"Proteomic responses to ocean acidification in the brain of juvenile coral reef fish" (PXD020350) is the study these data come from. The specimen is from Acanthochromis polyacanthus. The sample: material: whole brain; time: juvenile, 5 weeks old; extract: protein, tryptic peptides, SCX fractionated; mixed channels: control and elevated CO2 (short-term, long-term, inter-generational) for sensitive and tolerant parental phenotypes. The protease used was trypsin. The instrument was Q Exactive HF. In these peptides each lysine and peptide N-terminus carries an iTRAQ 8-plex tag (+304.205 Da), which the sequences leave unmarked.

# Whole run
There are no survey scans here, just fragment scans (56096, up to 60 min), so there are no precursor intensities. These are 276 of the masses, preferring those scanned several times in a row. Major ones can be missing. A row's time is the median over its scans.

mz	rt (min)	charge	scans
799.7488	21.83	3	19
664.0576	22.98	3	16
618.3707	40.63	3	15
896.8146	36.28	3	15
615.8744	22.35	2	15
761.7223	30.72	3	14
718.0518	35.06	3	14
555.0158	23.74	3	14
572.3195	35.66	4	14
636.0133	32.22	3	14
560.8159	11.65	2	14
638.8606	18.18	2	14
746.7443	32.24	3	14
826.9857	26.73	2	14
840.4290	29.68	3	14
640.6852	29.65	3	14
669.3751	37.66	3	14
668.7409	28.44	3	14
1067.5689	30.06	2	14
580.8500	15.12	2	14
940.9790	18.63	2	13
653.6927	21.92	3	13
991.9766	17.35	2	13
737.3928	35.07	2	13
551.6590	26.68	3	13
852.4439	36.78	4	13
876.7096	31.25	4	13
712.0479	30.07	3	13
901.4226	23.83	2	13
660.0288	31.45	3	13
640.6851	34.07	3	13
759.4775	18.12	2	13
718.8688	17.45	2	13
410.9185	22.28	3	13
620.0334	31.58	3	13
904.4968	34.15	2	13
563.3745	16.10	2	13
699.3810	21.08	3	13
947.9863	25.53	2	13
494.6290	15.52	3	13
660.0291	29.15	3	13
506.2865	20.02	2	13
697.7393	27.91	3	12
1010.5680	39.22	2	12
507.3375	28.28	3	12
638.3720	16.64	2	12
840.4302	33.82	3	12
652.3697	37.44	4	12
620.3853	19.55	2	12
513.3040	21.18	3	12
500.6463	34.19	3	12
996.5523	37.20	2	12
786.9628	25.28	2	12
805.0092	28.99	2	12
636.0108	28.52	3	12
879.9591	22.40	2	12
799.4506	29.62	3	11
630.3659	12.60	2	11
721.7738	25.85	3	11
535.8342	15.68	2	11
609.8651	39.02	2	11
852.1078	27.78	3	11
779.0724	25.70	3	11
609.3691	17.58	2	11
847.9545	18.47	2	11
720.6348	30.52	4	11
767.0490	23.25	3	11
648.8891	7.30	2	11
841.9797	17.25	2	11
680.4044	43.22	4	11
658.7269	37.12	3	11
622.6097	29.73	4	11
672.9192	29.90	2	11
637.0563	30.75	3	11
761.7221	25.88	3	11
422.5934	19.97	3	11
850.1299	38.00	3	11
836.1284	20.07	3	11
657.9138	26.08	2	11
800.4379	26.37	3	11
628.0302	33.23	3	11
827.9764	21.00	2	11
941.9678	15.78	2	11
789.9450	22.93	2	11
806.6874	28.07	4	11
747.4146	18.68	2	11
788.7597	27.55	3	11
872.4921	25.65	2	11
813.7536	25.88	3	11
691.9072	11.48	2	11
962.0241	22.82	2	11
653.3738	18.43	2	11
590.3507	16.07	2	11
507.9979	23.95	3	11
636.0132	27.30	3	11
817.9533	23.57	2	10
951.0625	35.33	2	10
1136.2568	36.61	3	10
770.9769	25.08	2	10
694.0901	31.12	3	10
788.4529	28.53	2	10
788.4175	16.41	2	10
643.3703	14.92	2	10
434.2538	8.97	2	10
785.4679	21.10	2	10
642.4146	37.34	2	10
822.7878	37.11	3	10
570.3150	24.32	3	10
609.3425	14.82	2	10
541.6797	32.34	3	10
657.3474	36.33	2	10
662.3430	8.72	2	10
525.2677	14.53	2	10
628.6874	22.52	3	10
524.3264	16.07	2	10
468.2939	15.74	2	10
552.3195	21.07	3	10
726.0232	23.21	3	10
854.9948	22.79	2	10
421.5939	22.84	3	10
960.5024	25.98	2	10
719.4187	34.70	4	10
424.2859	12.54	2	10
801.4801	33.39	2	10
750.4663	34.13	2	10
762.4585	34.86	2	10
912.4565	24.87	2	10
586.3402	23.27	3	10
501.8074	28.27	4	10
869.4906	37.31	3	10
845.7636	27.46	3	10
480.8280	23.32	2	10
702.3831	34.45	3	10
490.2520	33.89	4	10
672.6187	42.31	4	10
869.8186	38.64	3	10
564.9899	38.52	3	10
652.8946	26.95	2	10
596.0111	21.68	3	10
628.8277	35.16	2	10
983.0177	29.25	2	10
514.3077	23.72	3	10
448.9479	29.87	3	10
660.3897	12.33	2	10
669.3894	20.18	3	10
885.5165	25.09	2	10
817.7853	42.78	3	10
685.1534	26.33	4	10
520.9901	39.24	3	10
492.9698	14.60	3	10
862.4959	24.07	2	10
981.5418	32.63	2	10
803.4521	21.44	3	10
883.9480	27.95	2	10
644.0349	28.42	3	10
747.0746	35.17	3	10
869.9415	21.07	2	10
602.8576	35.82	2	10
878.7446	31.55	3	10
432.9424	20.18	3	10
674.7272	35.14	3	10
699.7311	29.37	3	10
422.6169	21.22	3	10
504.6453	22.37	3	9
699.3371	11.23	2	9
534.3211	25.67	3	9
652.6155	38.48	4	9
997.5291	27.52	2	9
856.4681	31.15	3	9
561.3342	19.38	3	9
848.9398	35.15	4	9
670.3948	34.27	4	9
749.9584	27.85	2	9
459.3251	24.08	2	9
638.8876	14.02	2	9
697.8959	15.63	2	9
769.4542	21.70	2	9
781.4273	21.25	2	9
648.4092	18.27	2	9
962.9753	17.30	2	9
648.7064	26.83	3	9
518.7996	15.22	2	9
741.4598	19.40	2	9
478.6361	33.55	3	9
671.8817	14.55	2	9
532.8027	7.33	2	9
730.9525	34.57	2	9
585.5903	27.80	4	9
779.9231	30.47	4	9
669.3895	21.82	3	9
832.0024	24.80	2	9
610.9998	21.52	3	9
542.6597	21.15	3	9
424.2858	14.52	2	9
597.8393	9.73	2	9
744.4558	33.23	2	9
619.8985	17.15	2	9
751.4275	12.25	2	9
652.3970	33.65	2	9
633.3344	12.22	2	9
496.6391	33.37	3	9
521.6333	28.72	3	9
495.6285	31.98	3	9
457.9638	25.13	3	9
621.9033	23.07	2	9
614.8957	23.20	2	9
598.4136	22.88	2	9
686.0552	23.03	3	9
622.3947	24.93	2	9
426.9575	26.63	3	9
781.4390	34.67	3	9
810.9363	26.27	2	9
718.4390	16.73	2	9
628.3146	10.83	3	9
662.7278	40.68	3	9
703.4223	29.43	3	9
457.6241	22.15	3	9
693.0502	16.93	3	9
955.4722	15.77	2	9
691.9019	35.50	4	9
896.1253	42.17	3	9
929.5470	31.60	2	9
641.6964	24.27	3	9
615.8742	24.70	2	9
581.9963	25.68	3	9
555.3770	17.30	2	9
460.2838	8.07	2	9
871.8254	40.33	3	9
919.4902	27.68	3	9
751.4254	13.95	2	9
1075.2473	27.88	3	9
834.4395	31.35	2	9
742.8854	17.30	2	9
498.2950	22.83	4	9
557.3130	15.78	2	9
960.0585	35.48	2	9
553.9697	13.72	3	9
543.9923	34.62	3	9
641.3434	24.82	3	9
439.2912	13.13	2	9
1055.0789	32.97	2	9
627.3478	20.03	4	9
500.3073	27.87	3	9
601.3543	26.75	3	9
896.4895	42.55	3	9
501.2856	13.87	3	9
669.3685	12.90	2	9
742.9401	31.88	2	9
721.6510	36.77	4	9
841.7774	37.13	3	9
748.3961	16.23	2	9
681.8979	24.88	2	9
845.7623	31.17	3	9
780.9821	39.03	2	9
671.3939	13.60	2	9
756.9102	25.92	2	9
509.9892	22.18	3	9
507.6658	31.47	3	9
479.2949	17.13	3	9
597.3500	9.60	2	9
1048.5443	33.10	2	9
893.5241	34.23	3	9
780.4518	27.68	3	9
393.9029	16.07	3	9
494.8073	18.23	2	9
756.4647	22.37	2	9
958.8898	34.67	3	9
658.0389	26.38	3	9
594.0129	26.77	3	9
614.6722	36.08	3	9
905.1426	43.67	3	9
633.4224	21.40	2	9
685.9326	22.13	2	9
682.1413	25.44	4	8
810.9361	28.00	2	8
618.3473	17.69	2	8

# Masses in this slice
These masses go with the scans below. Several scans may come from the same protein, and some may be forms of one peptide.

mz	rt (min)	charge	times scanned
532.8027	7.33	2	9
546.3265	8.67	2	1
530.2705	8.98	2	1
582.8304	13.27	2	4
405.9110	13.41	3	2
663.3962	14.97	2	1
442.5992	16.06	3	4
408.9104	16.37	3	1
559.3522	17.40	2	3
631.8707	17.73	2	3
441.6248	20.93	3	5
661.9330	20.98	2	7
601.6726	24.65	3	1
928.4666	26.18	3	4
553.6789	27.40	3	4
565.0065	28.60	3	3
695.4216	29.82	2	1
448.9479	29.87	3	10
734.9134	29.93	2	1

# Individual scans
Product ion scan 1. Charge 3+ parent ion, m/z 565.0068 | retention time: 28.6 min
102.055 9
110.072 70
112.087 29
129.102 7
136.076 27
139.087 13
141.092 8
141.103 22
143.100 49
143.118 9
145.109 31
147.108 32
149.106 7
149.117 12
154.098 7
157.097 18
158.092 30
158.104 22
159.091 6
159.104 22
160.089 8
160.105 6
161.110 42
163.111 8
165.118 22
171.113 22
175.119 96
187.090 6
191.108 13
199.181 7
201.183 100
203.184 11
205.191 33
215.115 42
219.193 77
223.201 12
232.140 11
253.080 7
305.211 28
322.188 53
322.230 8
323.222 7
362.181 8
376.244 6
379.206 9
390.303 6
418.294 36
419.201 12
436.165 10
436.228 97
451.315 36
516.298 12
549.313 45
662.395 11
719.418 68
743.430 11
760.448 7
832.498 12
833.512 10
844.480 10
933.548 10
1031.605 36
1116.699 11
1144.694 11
Top candidate: IRGETLGLIGFGR
Est. probability: 99%
Source protein: C-terminal-binding protein 2 (A0A3Q1G776)
Fragment assignments: 175.12 y_1, 232.14 y_2, 379.21 y_3, 436.23 y_4, 549.31 y_5, 662.40 y_6, 719.42 y_7, 832.50 y_8, 933.55 y_9, 418.29 b_1, 1031.61 b_7, 1144.69 b_8, 158.09 y_1-NH3, 215.12 y_2-NH3, 362.18 y_3-NH3, 419.20 y_4-NH3, 743.43 b_4-NH3, 844.48 b_5-NH3, 390.30 a_1, 1116.70 a_8, 102.06 imm(E), 112.09 imm(R-NH3), 305.21 cleaved tag

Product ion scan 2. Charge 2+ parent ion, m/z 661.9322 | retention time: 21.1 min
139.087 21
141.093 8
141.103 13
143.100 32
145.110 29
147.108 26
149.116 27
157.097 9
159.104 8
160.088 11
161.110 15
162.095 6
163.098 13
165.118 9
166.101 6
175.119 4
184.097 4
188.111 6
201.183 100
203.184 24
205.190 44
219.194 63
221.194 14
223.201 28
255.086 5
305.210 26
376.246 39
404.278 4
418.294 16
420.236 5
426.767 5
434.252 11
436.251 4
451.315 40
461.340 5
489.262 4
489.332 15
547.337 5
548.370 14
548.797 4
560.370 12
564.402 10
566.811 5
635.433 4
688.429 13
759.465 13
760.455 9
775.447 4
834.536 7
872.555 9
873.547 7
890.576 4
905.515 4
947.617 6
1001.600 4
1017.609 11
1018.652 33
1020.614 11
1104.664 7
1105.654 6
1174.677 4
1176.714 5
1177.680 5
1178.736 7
Top candidate: ALAQALK
Est. probability: 70%
Not ruled out: ALAQAIK [30%]
These differ only by I and L, which have the same mass.
Source protein: C-terminal-binding protein 2 (A0A3Q1G776)
Fragment assignments (first sequence): 451.32 y_1, 564.40 y_2, 635.43 y_3, 834.54 y_5, 947.62 y_6, 376.25 b_1, 489.33 b_2, 560.37 b_3, 688.43 b_4, 759.47 b_5, 872.56 b_6, 461.34 a_2, 305.21 cleaved tag

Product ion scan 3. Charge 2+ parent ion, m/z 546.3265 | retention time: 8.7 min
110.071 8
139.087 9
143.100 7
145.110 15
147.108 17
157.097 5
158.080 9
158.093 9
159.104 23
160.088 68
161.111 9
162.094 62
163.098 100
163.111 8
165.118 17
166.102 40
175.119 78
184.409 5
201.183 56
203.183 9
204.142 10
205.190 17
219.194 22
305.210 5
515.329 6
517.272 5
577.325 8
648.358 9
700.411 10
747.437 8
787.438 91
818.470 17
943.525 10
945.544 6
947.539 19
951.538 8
Top candidate: SGQAVAVR
Est. probability: 90%
Source protein: C-terminal-binding protein 2 (A0A3Q1G776)
Fragment assignments: 175.12 y_1, 515.33 y_5, 700.41 y_7, 577.33 b_3, 648.36 b_4, 747.44 b_5, 818.47 b_6, 158.09 y_1-NH3, 305.21 cleaved tag

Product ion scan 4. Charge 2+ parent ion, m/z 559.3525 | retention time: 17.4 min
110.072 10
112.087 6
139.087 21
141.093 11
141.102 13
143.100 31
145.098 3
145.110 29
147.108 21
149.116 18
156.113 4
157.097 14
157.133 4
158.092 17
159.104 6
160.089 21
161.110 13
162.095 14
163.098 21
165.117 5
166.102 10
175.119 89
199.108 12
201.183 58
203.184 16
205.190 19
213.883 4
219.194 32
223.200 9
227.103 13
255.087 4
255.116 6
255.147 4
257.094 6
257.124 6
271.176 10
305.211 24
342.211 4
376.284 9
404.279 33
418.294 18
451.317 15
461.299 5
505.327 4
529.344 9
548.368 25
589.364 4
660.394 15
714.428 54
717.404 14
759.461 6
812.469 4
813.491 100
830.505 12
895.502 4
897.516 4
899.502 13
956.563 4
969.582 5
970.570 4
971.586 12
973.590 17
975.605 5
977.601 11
Top candidate: VGQAVALR
Est. probability: 99%
Source protein: a variant or close relative of C-terminal-binding protein 2 (A0A3Q1G776)
Fragment assignments: 175.12 y_1, 529.34 y_5, 714.43 y_7, 404.28 b_1, 461.30 b_2, 589.36 b_3, 660.39 b_4, 759.46 b_5, 830.51 b_6, 158.09 y_1-NH3, 271.18 y_2-NH3, 342.21 y_3-NH3, 813.49 b_6-NH3, 376.28 a_1, 257.12 int. GQA, 112.09 imm(R-NH3), 305.21 cleaved tag

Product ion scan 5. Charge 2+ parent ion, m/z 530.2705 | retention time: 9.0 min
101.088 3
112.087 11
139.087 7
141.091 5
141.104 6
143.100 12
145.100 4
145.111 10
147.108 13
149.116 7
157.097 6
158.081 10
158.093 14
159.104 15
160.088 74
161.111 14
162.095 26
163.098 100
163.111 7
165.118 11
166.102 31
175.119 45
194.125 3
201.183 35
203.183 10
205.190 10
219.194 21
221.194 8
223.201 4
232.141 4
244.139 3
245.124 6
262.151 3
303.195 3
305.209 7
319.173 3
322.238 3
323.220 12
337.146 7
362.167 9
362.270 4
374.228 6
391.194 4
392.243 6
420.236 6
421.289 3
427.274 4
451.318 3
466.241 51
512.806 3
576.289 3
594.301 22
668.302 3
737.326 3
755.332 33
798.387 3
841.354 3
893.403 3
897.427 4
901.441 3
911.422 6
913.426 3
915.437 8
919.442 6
Top candidate: SSDFGSR
Est. probability: 99%
Source protein: Spliceosome associated factor 1, recruiter of U4/U6.U5 tri-snRNP (A0A3Q1G826)
Fragment assignments: 175.12 y_1, 262.15 y_2, 319.17 y_3, 466.24 y_4, 668.30 y_6, 392.24 b_1, 594.30 b_3, 798.39 b_5, 158.09 y_1-NH3, 244.14 y_2-H2O, 245.12 y_2-NH3, 576.29 b_3-H2O, 112.09 imm(R-NH3)

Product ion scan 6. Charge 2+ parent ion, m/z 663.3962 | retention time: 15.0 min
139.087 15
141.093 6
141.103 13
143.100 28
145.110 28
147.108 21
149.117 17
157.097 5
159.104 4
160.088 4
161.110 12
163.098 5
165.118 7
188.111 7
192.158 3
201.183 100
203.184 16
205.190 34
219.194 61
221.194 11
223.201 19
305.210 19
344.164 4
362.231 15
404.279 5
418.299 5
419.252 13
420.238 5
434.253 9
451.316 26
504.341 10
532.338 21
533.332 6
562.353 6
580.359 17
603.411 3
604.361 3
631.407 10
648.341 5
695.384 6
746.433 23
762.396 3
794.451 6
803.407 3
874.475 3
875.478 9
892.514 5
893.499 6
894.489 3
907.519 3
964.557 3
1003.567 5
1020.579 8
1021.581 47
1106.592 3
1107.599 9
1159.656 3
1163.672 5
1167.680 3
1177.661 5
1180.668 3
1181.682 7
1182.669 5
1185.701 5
Top candidate: GGLVDEK
Est. probability: 99%
Source protein: C-terminal-binding protein 2 (A0A3Q1G776)
Fragment assignments: 451.32 y_1, 580.36 y_2, 695.38 y_3, 794.45 y_4, 964.56 y_6, 362.23 b_1, 419.25 b_2, 532.34 b_3, 631.41 b_4, 746.43 b_5, 875.48 b_6, 562.35 y_2-H2O, 504.34 a_3, 603.41 a_4, 305.21 cleaved tag

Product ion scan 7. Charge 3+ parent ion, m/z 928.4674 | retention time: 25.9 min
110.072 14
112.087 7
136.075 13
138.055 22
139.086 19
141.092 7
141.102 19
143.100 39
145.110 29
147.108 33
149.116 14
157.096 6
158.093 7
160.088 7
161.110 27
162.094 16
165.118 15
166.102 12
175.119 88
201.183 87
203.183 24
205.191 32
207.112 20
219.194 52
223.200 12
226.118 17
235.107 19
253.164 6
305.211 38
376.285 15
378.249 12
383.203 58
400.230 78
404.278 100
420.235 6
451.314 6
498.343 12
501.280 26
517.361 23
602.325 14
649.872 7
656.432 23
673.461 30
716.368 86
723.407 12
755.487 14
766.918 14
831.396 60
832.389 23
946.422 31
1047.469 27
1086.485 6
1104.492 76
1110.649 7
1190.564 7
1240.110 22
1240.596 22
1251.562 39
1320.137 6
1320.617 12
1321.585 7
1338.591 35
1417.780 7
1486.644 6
Top candidate: VLRPPGGETSFSFGTDDNTTPQR
Est. probability: 99%
Source protein: Jupiter microtubule associated homolog 1b (A0A3Q1GRA1)
Fragment assignments: 175.12 y_1, 400.23 y_3, 501.28 y_4, 602.33 y_5, 716.37 y_6, 831.40 y_7, 946.42 y_8, 1047.47 y_9, 1104.49 y_10, 1251.56 y_11, 1338.59 y_12, 1190.56 y_22^2, 404.28 b_1, 517.36 b_2, 673.46 b_3, 1110.65 b_8, 649.87 b_10^2, 723.41 b_11^2, 766.92 b_12^2, 158.09 y_1-NH3, 383.20 y_3-NH3, 1086.49 y_10-H2O, 376.29 a_1, 207.11 int. SF-CO, 226.12 int. PQ, 235.11 int. SF, 112.09 imm(R-NH3), 305.21 cleaved tag

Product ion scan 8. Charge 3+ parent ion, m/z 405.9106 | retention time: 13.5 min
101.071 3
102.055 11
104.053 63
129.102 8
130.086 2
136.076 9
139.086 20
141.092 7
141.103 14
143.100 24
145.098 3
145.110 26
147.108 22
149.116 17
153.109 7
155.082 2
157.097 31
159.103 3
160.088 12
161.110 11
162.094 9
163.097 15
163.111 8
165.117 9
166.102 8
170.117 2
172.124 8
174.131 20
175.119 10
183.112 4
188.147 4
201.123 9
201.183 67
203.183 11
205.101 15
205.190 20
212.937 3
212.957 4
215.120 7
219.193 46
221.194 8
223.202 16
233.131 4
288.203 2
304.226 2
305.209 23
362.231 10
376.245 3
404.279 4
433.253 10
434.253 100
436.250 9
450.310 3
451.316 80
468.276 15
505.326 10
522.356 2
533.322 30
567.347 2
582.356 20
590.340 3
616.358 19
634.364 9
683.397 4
Top candidate: no reliable match

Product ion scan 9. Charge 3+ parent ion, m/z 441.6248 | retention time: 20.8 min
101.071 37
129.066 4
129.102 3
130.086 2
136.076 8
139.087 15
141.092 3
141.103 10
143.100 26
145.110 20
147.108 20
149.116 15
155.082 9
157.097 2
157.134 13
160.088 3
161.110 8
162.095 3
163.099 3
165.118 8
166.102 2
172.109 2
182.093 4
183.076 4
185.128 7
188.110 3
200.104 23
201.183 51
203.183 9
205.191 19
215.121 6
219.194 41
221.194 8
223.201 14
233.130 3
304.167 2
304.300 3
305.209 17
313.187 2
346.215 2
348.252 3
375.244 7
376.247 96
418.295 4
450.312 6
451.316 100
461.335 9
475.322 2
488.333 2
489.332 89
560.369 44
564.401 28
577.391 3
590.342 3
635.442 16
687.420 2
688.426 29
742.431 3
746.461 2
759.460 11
Top candidate: ALAQALK
Est. probability: 70%
Not ruled out: ALAQAIK [30%]
These differ only by I and L, which have the same mass.
Source protein: C-terminal-binding protein 2 (A0A3Q1G776)
Fragment assignments (first sequence): 451.32 y_1, 564.40 y_2, 635.44 y_3, 376.25 b_1, 489.33 b_2, 560.37 b_3, 688.43 b_4, 759.46 b_5, 746.46 y_4-NH3, 742.43 b_5-NH3, 348.25 a_1, 461.34 a_2, 157.13 int. LA-CO, 172.11 int. AQ-CO, 185.13 int. LA, 200.10 int. AQ, 313.19 int. LAQ, 101.07 imm(Q), 305.21 cleaved tag

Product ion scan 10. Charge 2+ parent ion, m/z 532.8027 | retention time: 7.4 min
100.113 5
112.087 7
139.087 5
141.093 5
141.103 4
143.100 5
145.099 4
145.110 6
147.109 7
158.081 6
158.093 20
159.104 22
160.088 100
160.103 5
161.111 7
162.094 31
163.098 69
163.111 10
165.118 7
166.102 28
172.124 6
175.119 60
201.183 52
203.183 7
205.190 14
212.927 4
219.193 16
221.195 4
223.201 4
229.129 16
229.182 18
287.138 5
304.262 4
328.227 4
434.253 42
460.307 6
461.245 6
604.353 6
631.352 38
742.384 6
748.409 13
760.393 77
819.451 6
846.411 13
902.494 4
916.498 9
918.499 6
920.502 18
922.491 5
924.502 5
Top candidate: EVASGAAR
Est. probability: 95%
Source protein: C-terminal-binding protein 2 (A0A3Q1G776)
Fragment assignments: 175.12 y_1, 461.25 y_5, 631.35 y_7, 434.25 b_1, 604.35 b_3, 748.41 b_5, 819.45 b_6, 158.09 y_1-NH3, 229.13 y_2-NH3, 112.09 imm(R-NH3)

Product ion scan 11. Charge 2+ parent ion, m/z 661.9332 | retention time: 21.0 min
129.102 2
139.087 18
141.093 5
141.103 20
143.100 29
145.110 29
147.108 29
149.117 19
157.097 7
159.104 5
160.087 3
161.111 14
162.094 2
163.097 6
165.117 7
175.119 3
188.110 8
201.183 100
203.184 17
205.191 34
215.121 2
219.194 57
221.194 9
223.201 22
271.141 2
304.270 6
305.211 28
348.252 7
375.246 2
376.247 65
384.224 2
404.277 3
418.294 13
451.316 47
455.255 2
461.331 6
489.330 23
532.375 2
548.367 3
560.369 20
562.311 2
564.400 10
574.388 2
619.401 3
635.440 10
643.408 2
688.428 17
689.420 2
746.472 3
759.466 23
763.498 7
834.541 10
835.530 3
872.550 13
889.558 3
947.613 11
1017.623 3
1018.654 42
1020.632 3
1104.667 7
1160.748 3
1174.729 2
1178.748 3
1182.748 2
Top candidate: ALAQALK
Est. probability: 70%
Not ruled out: ALAQAIK [30%]
These differ only by I and L, which have the same mass.
Source protein: C-terminal-binding protein 2 (A0A3Q1G776)
Fragment assignments (first sequence): 451.32 y_1, 564.40 y_2, 635.44 y_3, 763.50 y_4, 834.54 y_5, 947.61 y_6, 376.25 b_1, 489.33 b_2, 560.37 b_3, 688.43 b_4, 759.47 b_5, 872.55 b_6, 746.47 y_4-NH3, 348.25 a_1, 461.33 a_2, 532.38 a_3, 271.14 int. AQA, 384.22 int. LAQA, 305.21 cleaved tag

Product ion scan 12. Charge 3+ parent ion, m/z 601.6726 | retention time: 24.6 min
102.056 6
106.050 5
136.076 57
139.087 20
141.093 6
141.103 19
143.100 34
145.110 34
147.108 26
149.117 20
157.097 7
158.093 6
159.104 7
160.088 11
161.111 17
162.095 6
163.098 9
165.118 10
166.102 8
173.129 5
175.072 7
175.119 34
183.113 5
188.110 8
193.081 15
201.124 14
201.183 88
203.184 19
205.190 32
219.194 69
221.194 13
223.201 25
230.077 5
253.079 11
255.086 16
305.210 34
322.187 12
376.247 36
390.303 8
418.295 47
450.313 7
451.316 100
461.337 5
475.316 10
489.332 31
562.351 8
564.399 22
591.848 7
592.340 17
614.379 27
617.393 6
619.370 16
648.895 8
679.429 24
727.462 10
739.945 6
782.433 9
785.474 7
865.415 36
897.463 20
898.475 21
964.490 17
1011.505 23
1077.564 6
Top candidate: IGSGYDNIDIK
Est. probability: 99%
Source protein: C-terminal-binding protein 2 (A0A3Q1G776)
Fragment assignments: 451.32 y_1, 564.40 y_2, 679.43 y_3, 418.30 b_1, 475.32 b_2, 562.35 b_3, 619.37 b_4, 782.43 b_5, 897.46 b_6, 1011.51 b_7, 390.30 a_1, 136.08 imm(Y), 305.21 cleaved tag

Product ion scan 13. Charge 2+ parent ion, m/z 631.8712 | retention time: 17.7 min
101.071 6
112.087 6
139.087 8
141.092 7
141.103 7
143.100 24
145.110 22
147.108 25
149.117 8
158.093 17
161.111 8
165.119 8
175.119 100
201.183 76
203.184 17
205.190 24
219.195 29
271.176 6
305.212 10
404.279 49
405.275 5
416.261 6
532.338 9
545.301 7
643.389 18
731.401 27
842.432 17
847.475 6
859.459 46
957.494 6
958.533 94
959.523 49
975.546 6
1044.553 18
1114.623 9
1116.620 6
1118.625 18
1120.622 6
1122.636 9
Top candidate: VQSVEQIR
Est. probability: 99%
Source protein: C-terminal-binding protein 2 (A0A3Q1G776)
Fragment assignments: 175.12 y_1, 416.26 y_3, 545.30 y_4, 731.40 y_6, 859.46 y_7, 404.28 b_1, 532.34 b_2, 847.48 b_5, 975.55 b_6, 158.09 y_1-NH3, 271.18 y_2-NH3, 842.43 y_7-NH3, 101.07 imm(Q), 112.09 imm(R-NH3), 305.21 cleaved tag

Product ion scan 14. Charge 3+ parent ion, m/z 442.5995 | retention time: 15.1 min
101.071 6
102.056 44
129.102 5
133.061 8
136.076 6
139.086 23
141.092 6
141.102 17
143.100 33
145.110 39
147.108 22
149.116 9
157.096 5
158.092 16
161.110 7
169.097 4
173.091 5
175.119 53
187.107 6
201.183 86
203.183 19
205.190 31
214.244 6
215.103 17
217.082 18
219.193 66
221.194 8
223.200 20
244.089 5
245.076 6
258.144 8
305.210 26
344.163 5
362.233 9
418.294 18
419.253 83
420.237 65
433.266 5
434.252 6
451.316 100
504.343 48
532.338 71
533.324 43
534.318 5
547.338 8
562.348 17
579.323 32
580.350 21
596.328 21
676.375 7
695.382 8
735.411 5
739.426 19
Same neutral mass as scan 6, in a different charge state and at about the same time. The peaks in common include scan 6's b_1, b_2, b_3, y_1 and y_3.
Top candidate: GGLVDEK
Est. probability: 98%
Source protein: C-terminal-binding protein 2 (A0A3Q1G776)
Fragment assignments: 451.32 y_1, 695.38 y_3, 362.23 b_1, 419.25 b_2, 532.34 b_3, 562.35 y_2-H2O, 504.34 a_3, 102.06 imm(E), 305.21 cleaved tag

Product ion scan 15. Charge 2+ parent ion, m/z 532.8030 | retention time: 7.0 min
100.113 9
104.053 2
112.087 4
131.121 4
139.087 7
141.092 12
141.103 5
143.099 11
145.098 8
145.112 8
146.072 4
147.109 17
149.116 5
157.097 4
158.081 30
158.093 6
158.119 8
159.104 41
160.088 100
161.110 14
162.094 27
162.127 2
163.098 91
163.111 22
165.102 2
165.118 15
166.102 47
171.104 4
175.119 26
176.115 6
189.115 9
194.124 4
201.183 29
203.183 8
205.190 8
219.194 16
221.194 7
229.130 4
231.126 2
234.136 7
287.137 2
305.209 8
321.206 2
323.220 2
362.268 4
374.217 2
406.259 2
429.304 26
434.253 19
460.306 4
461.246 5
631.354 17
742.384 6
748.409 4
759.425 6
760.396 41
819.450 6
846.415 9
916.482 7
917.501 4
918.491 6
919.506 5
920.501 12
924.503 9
Same precursor as scan 10 and at about the same time. The peaks in common include that scan's b_1, b_5, b_6, y_1, y_5 and y_7.
Top candidate: EVASGAAR
Est. probability: 90%
Source protein: C-terminal-binding protein 2 (A0A3Q1G776)
Fragment assignments: 175.12 y_1, 374.22 y_4, 461.25 y_5, 231.13 y_5^2, 631.35 y_7, 434.25 b_1, 748.41 b_5, 819.45 b_6, 158.09 y_1-NH3, 229.13 y_2-NH3, 406.26 a_1, 112.09 imm(R-NH3)

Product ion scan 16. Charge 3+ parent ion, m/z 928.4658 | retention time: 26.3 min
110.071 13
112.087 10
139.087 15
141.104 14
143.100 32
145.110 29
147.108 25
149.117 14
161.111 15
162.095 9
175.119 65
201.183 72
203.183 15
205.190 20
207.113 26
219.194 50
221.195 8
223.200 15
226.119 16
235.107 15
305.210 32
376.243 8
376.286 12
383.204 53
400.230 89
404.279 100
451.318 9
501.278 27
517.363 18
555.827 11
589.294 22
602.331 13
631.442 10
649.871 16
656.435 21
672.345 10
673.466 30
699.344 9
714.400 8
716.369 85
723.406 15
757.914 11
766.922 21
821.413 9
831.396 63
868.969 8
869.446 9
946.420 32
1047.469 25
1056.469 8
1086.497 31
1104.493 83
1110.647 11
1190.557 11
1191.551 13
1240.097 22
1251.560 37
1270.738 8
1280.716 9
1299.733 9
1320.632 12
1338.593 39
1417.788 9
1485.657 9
The same precursor as scan 7 and at about the same time. Shared peaks include that scan's y_6, y_7, y_8, y_9, y_10, y_11, y_12 and y_22^2.
Top candidate: VLRPPGGETSFSFGTDDNTTPQR
Est. probability: 99%
Source protein: Jupiter microtubule associated homolog 1b (A0A3Q1GRA1)
Fragment assignments: 175.12 y_1, 400.23 y_3, 501.28 y_4, 602.33 y_5, 716.37 y_6, 831.40 y_7, 946.42 y_8, 1047.47 y_9, 1104.49 y_10, 1251.56 y_11, 1338.59 y_12, 1485.66 y_13, 1190.56 y_22^2, 404.28 b_1, 517.36 b_2, 673.47 b_3, 1110.65 b_8, 555.83 b_8^2, 649.87 b_10^2, 723.41 b_11^2, 766.92 b_12^2, 868.97 b_14^2, 383.20 y_3-NH3, 699.34 y_6-NH3, 656.44 b_3-NH3, 1280.72 b_10-H2O, 714.40 b_11-H2O^2, 757.91 b_12-H2O^2, 376.29 a_1, 207.11 int. SF-CO, 226.12 int. PQ, 235.11 int. SF, 112.09 imm(R-NH3)

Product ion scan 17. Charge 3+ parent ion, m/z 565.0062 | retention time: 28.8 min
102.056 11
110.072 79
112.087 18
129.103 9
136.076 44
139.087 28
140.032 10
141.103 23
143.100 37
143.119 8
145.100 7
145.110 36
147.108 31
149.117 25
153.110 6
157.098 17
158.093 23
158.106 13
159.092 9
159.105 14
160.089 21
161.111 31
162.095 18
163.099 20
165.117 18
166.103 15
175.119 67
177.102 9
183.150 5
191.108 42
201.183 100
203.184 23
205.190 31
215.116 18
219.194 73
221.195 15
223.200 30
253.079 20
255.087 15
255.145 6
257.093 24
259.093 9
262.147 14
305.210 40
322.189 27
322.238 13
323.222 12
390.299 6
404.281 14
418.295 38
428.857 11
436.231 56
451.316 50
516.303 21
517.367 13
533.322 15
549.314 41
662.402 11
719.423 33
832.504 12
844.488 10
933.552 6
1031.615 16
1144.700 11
Same precursor as scan 1 and at about the same time. The peaks in common include that scan's b_8, y_1, y_4, y_5, y_6, y_7, y_8 and y_9.
Top candidate: IRGETLGLIGFGR
Est. probability: 99%
Source protein: C-terminal-binding protein 2 (A0A3Q1G776)
Fragment assignments: 175.12 y_1, 436.23 y_4, 549.31 y_5, 662.40 y_6, 719.42 y_7, 832.50 y_8, 933.55 y_9, 418.30 b_1, 1031.62 b_7, 1144.70 b_8, 158.09 y_1-NH3, 215.12 y_2-NH3, 844.49 b_5-NH3, 390.30 a_1, 102.06 imm(E), 112.09 imm(R-NH3), 305.21 cleaved tag

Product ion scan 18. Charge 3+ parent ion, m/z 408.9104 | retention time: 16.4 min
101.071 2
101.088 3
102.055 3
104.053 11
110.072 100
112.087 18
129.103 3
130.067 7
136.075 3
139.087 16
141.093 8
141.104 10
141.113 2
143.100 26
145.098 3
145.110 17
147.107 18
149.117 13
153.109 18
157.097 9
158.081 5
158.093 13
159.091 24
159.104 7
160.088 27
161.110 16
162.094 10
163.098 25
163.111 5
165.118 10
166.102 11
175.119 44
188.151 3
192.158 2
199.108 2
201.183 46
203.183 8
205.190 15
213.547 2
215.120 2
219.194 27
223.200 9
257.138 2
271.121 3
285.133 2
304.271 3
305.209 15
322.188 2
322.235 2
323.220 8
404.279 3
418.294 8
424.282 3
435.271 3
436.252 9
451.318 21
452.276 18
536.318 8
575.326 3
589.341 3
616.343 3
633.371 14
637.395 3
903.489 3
Top candidate: MRPTLFR
Est. probability: 99%
Source protein: Golgi-associated, gamma adaptin ear containing, ARF binding protein 1 (A0A3Q1FDR3)
Fragment assignments: 175.12 y_1, 322.19 y_2, 435.27 y_3, 536.32 y_4, 633.37 y_5, 436.25 b_1, 452.28 b_5^2, 158.09 y_1-NH3, 616.34 y_5-NH3, 575.33 b_2-NH3, 104.05 imm(M), 112.09 imm(R-NH3)

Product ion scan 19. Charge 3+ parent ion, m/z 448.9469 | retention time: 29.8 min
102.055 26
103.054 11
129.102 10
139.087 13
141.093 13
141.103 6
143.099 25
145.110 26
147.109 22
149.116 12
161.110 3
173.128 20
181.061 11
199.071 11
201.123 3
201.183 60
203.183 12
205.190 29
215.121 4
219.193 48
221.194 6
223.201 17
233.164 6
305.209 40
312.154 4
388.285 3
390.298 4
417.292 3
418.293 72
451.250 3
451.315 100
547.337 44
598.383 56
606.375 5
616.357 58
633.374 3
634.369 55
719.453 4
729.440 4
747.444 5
Top candidate: unidentified

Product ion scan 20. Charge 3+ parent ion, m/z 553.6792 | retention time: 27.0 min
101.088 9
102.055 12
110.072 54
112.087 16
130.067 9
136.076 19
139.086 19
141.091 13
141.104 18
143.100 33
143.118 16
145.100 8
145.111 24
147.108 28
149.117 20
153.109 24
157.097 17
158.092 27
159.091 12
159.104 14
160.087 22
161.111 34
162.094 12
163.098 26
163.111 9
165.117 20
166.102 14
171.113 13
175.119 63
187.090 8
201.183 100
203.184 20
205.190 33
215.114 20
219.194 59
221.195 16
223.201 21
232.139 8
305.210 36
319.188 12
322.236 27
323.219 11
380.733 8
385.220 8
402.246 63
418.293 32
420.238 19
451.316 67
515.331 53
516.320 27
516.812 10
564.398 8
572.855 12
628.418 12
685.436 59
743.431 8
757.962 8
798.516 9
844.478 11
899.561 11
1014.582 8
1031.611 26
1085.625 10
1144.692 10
Top candidate: IRGETLGLIGLGR
Est. probability: 70%
Not ruled out: IRGETLGIIGLGR [30%]
These differ only by I and L, which have the same mass.
Source protein: a variant or close relative of C-terminal-binding protein 2 (A0A3Q1G776)
Fragment assignments (first sequence): 175.12 y_1, 232.14 y_2, 402.25 y_4, 515.33 y_5, 628.42 y_6, 685.44 y_7, 798.52 y_8, 899.56 y_9, 1085.63 y_11, 418.29 b_1, 380.73 b_4^2, 1031.61 b_7, 516.32 b_7^2, 1144.69 b_8, 572.86 b_8^2, 158.09 y_1-NH3, 215.11 y_2-NH3, 385.22 y_4-NH3, 743.43 b_4-NH3, 844.48 b_5-NH3, 1014.58 b_7-NH3, 102.06 imm(E), 112.09 imm(R-NH3), 305.21 cleaved tag

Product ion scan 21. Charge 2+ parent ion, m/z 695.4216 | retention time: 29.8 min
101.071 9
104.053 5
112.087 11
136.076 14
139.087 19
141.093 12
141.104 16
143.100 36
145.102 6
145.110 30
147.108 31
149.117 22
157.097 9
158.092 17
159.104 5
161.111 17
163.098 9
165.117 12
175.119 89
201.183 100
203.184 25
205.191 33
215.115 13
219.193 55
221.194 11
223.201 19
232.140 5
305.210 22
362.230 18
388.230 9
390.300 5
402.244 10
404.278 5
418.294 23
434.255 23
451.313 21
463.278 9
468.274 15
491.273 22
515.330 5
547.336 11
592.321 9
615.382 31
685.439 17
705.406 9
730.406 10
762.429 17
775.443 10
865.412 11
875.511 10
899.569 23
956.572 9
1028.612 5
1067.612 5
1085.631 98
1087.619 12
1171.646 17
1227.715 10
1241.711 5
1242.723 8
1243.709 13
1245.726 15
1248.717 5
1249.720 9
Top candidate: GETLGLIGLGR
Est. probability: 70%
Not ruled out: GETLGIIGLGR [30%]
These differ only by I and L, which have the same mass.
Source protein: a variant or close relative of C-terminal-binding protein 2 (A0A3Q1G776)
Fragment assignments (first sequence): 175.12 y_1, 232.14 y_2, 402.24 y_4, 515.33 y_5, 685.44 y_7, 899.57 y_9, 1028.61 y_10, 362.23 b_1, 491.27 b_2, 592.32 b_3, 705.41 b_4, 762.43 b_5, 875.51 b_6, 158.09 y_1-NH3, 215.12 y_2-NH3, 463.28 a_2, 112.09 imm(R-NH3), 305.21 cleaved tag

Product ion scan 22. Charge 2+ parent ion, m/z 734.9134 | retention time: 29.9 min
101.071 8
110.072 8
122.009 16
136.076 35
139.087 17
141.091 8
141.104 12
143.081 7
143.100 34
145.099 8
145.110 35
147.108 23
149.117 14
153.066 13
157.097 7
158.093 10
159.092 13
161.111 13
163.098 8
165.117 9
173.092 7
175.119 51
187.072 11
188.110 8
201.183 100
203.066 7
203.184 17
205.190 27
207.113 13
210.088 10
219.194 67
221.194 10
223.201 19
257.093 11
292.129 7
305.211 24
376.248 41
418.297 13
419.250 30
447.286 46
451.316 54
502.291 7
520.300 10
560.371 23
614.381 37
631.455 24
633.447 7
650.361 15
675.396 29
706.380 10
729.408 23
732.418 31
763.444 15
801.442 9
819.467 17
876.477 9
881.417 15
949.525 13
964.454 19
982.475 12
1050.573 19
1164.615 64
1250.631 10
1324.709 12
Top candidate: NTWLYQALR
Est. probability: 99%
Source protein: C-terminal-binding protein 2 (A0A3Q1G776)
Fragment assignments: 175.12 y_1, 650.36 y_5, 763.44 y_6, 949.53 y_7, 1050.57 y_8, 419.25 b_1, 520.30 b_2, 706.38 b_3, 819.47 b_4, 158.09 y_1-NH3, 502.29 b_2-H2O, 801.44 b_4-H2O, 101.07 imm(Q), 136.08 imm(Y), 159.09 imm(W), 305.21 cleaved tag

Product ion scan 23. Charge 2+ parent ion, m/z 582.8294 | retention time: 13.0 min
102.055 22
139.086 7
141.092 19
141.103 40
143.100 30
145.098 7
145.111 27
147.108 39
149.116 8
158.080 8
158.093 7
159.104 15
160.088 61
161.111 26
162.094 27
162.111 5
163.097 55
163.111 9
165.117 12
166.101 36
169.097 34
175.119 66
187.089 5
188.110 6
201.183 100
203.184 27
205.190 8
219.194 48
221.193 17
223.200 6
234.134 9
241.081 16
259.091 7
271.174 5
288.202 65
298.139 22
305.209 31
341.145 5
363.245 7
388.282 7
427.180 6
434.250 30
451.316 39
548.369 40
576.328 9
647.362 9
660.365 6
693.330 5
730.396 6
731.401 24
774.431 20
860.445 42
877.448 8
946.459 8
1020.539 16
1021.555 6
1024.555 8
Top candidate: EAAATEIR
Est. probability: 99%
Source protein: C-terminal-binding protein 2 (A0A3Q1G776)
Fragment assignments: 175.12 y_1, 288.20 y_2, 660.37 y_6, 731.40 y_7, 434.25 b_1, 576.33 b_3, 647.36 b_4, 877.45 b_6, 158.09 y_1-NH3, 271.17 y_2-NH3, 730.40 b_5-H2O, 102.06 imm(E), 305.21 cleaved tag

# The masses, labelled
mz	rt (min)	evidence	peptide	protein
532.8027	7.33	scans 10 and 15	EVASGAAR	C-terminal-binding protein 2 (A0A3Q1G776)
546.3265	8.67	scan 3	SGQAVAVR	C-terminal-binding protein 2 (A0A3Q1G776)
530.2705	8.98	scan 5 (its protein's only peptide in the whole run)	SSDFGSR	Spliceosome associated factor 1, recruiter of U4/U6.U5 tri-snRNP (A0A3Q1G826) (rests on one peptide)
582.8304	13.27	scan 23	EAAATEIR	C-terminal-binding protein 2 (A0A3Q1G776)
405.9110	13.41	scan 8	unknown	-
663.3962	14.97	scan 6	GGLVDEK	C-terminal-binding protein 2 (A0A3Q1G776)
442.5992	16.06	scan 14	GGLVDEK	C-terminal-binding protein 2 (A0A3Q1G776)
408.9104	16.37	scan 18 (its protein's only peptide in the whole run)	MRPTLFR	Golgi-associated, gamma adaptin ear containing, ARF binding protein 1 (A0A3Q1FDR3) (rests on one peptide)
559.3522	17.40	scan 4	VGQAVALR	a variant or close relative of C-terminal-binding protein 2 (A0A3Q1G776)
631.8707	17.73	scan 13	VQSVEQIR	C-terminal-binding protein 2 (A0A3Q1G776)
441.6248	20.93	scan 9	ALAQALK (I or L uncertain)	C-terminal-binding protein 2 (A0A3Q1G776)
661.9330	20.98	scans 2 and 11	ALAQALK (I or L uncertain)	C-terminal-binding protein 2 (A0A3Q1G776)
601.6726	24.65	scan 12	IGSGYDNIDIK	C-terminal-binding protein 2 (A0A3Q1G776)
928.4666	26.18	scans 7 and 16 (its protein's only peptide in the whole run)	VLRPPGGETSFSFGTDDNTTPQR	Jupiter microtubule associated homolog 1b (A0A3Q1GRA1) (rests on one peptide)
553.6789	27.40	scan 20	IRGETLGLIGLGR (I or L uncertain)	a variant or close relative of C-terminal-binding protein 2 (A0A3Q1G776)
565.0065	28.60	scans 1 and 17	IRGETLGLIGFGR	C-terminal-binding protein 2 (A0A3Q1G776)
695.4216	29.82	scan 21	GETLGLIGLGR (I or L uncertain)	a variant or close relative of C-terminal-binding protein 2 (A0A3Q1G776)
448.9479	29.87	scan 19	unknown	-
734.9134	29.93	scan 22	NTWLYQALR	C-terminal-binding protein 2 (A0A3Q1G776)

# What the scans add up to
- Scans 1, 2, 3, 4, 6, 9, 10, 11, 12, 13, 14, 15, 17, 20, 21, 22 and 23: 12 peptides of C-terminal-binding protein 2 (A0A3Q1G776) or of its close relatives.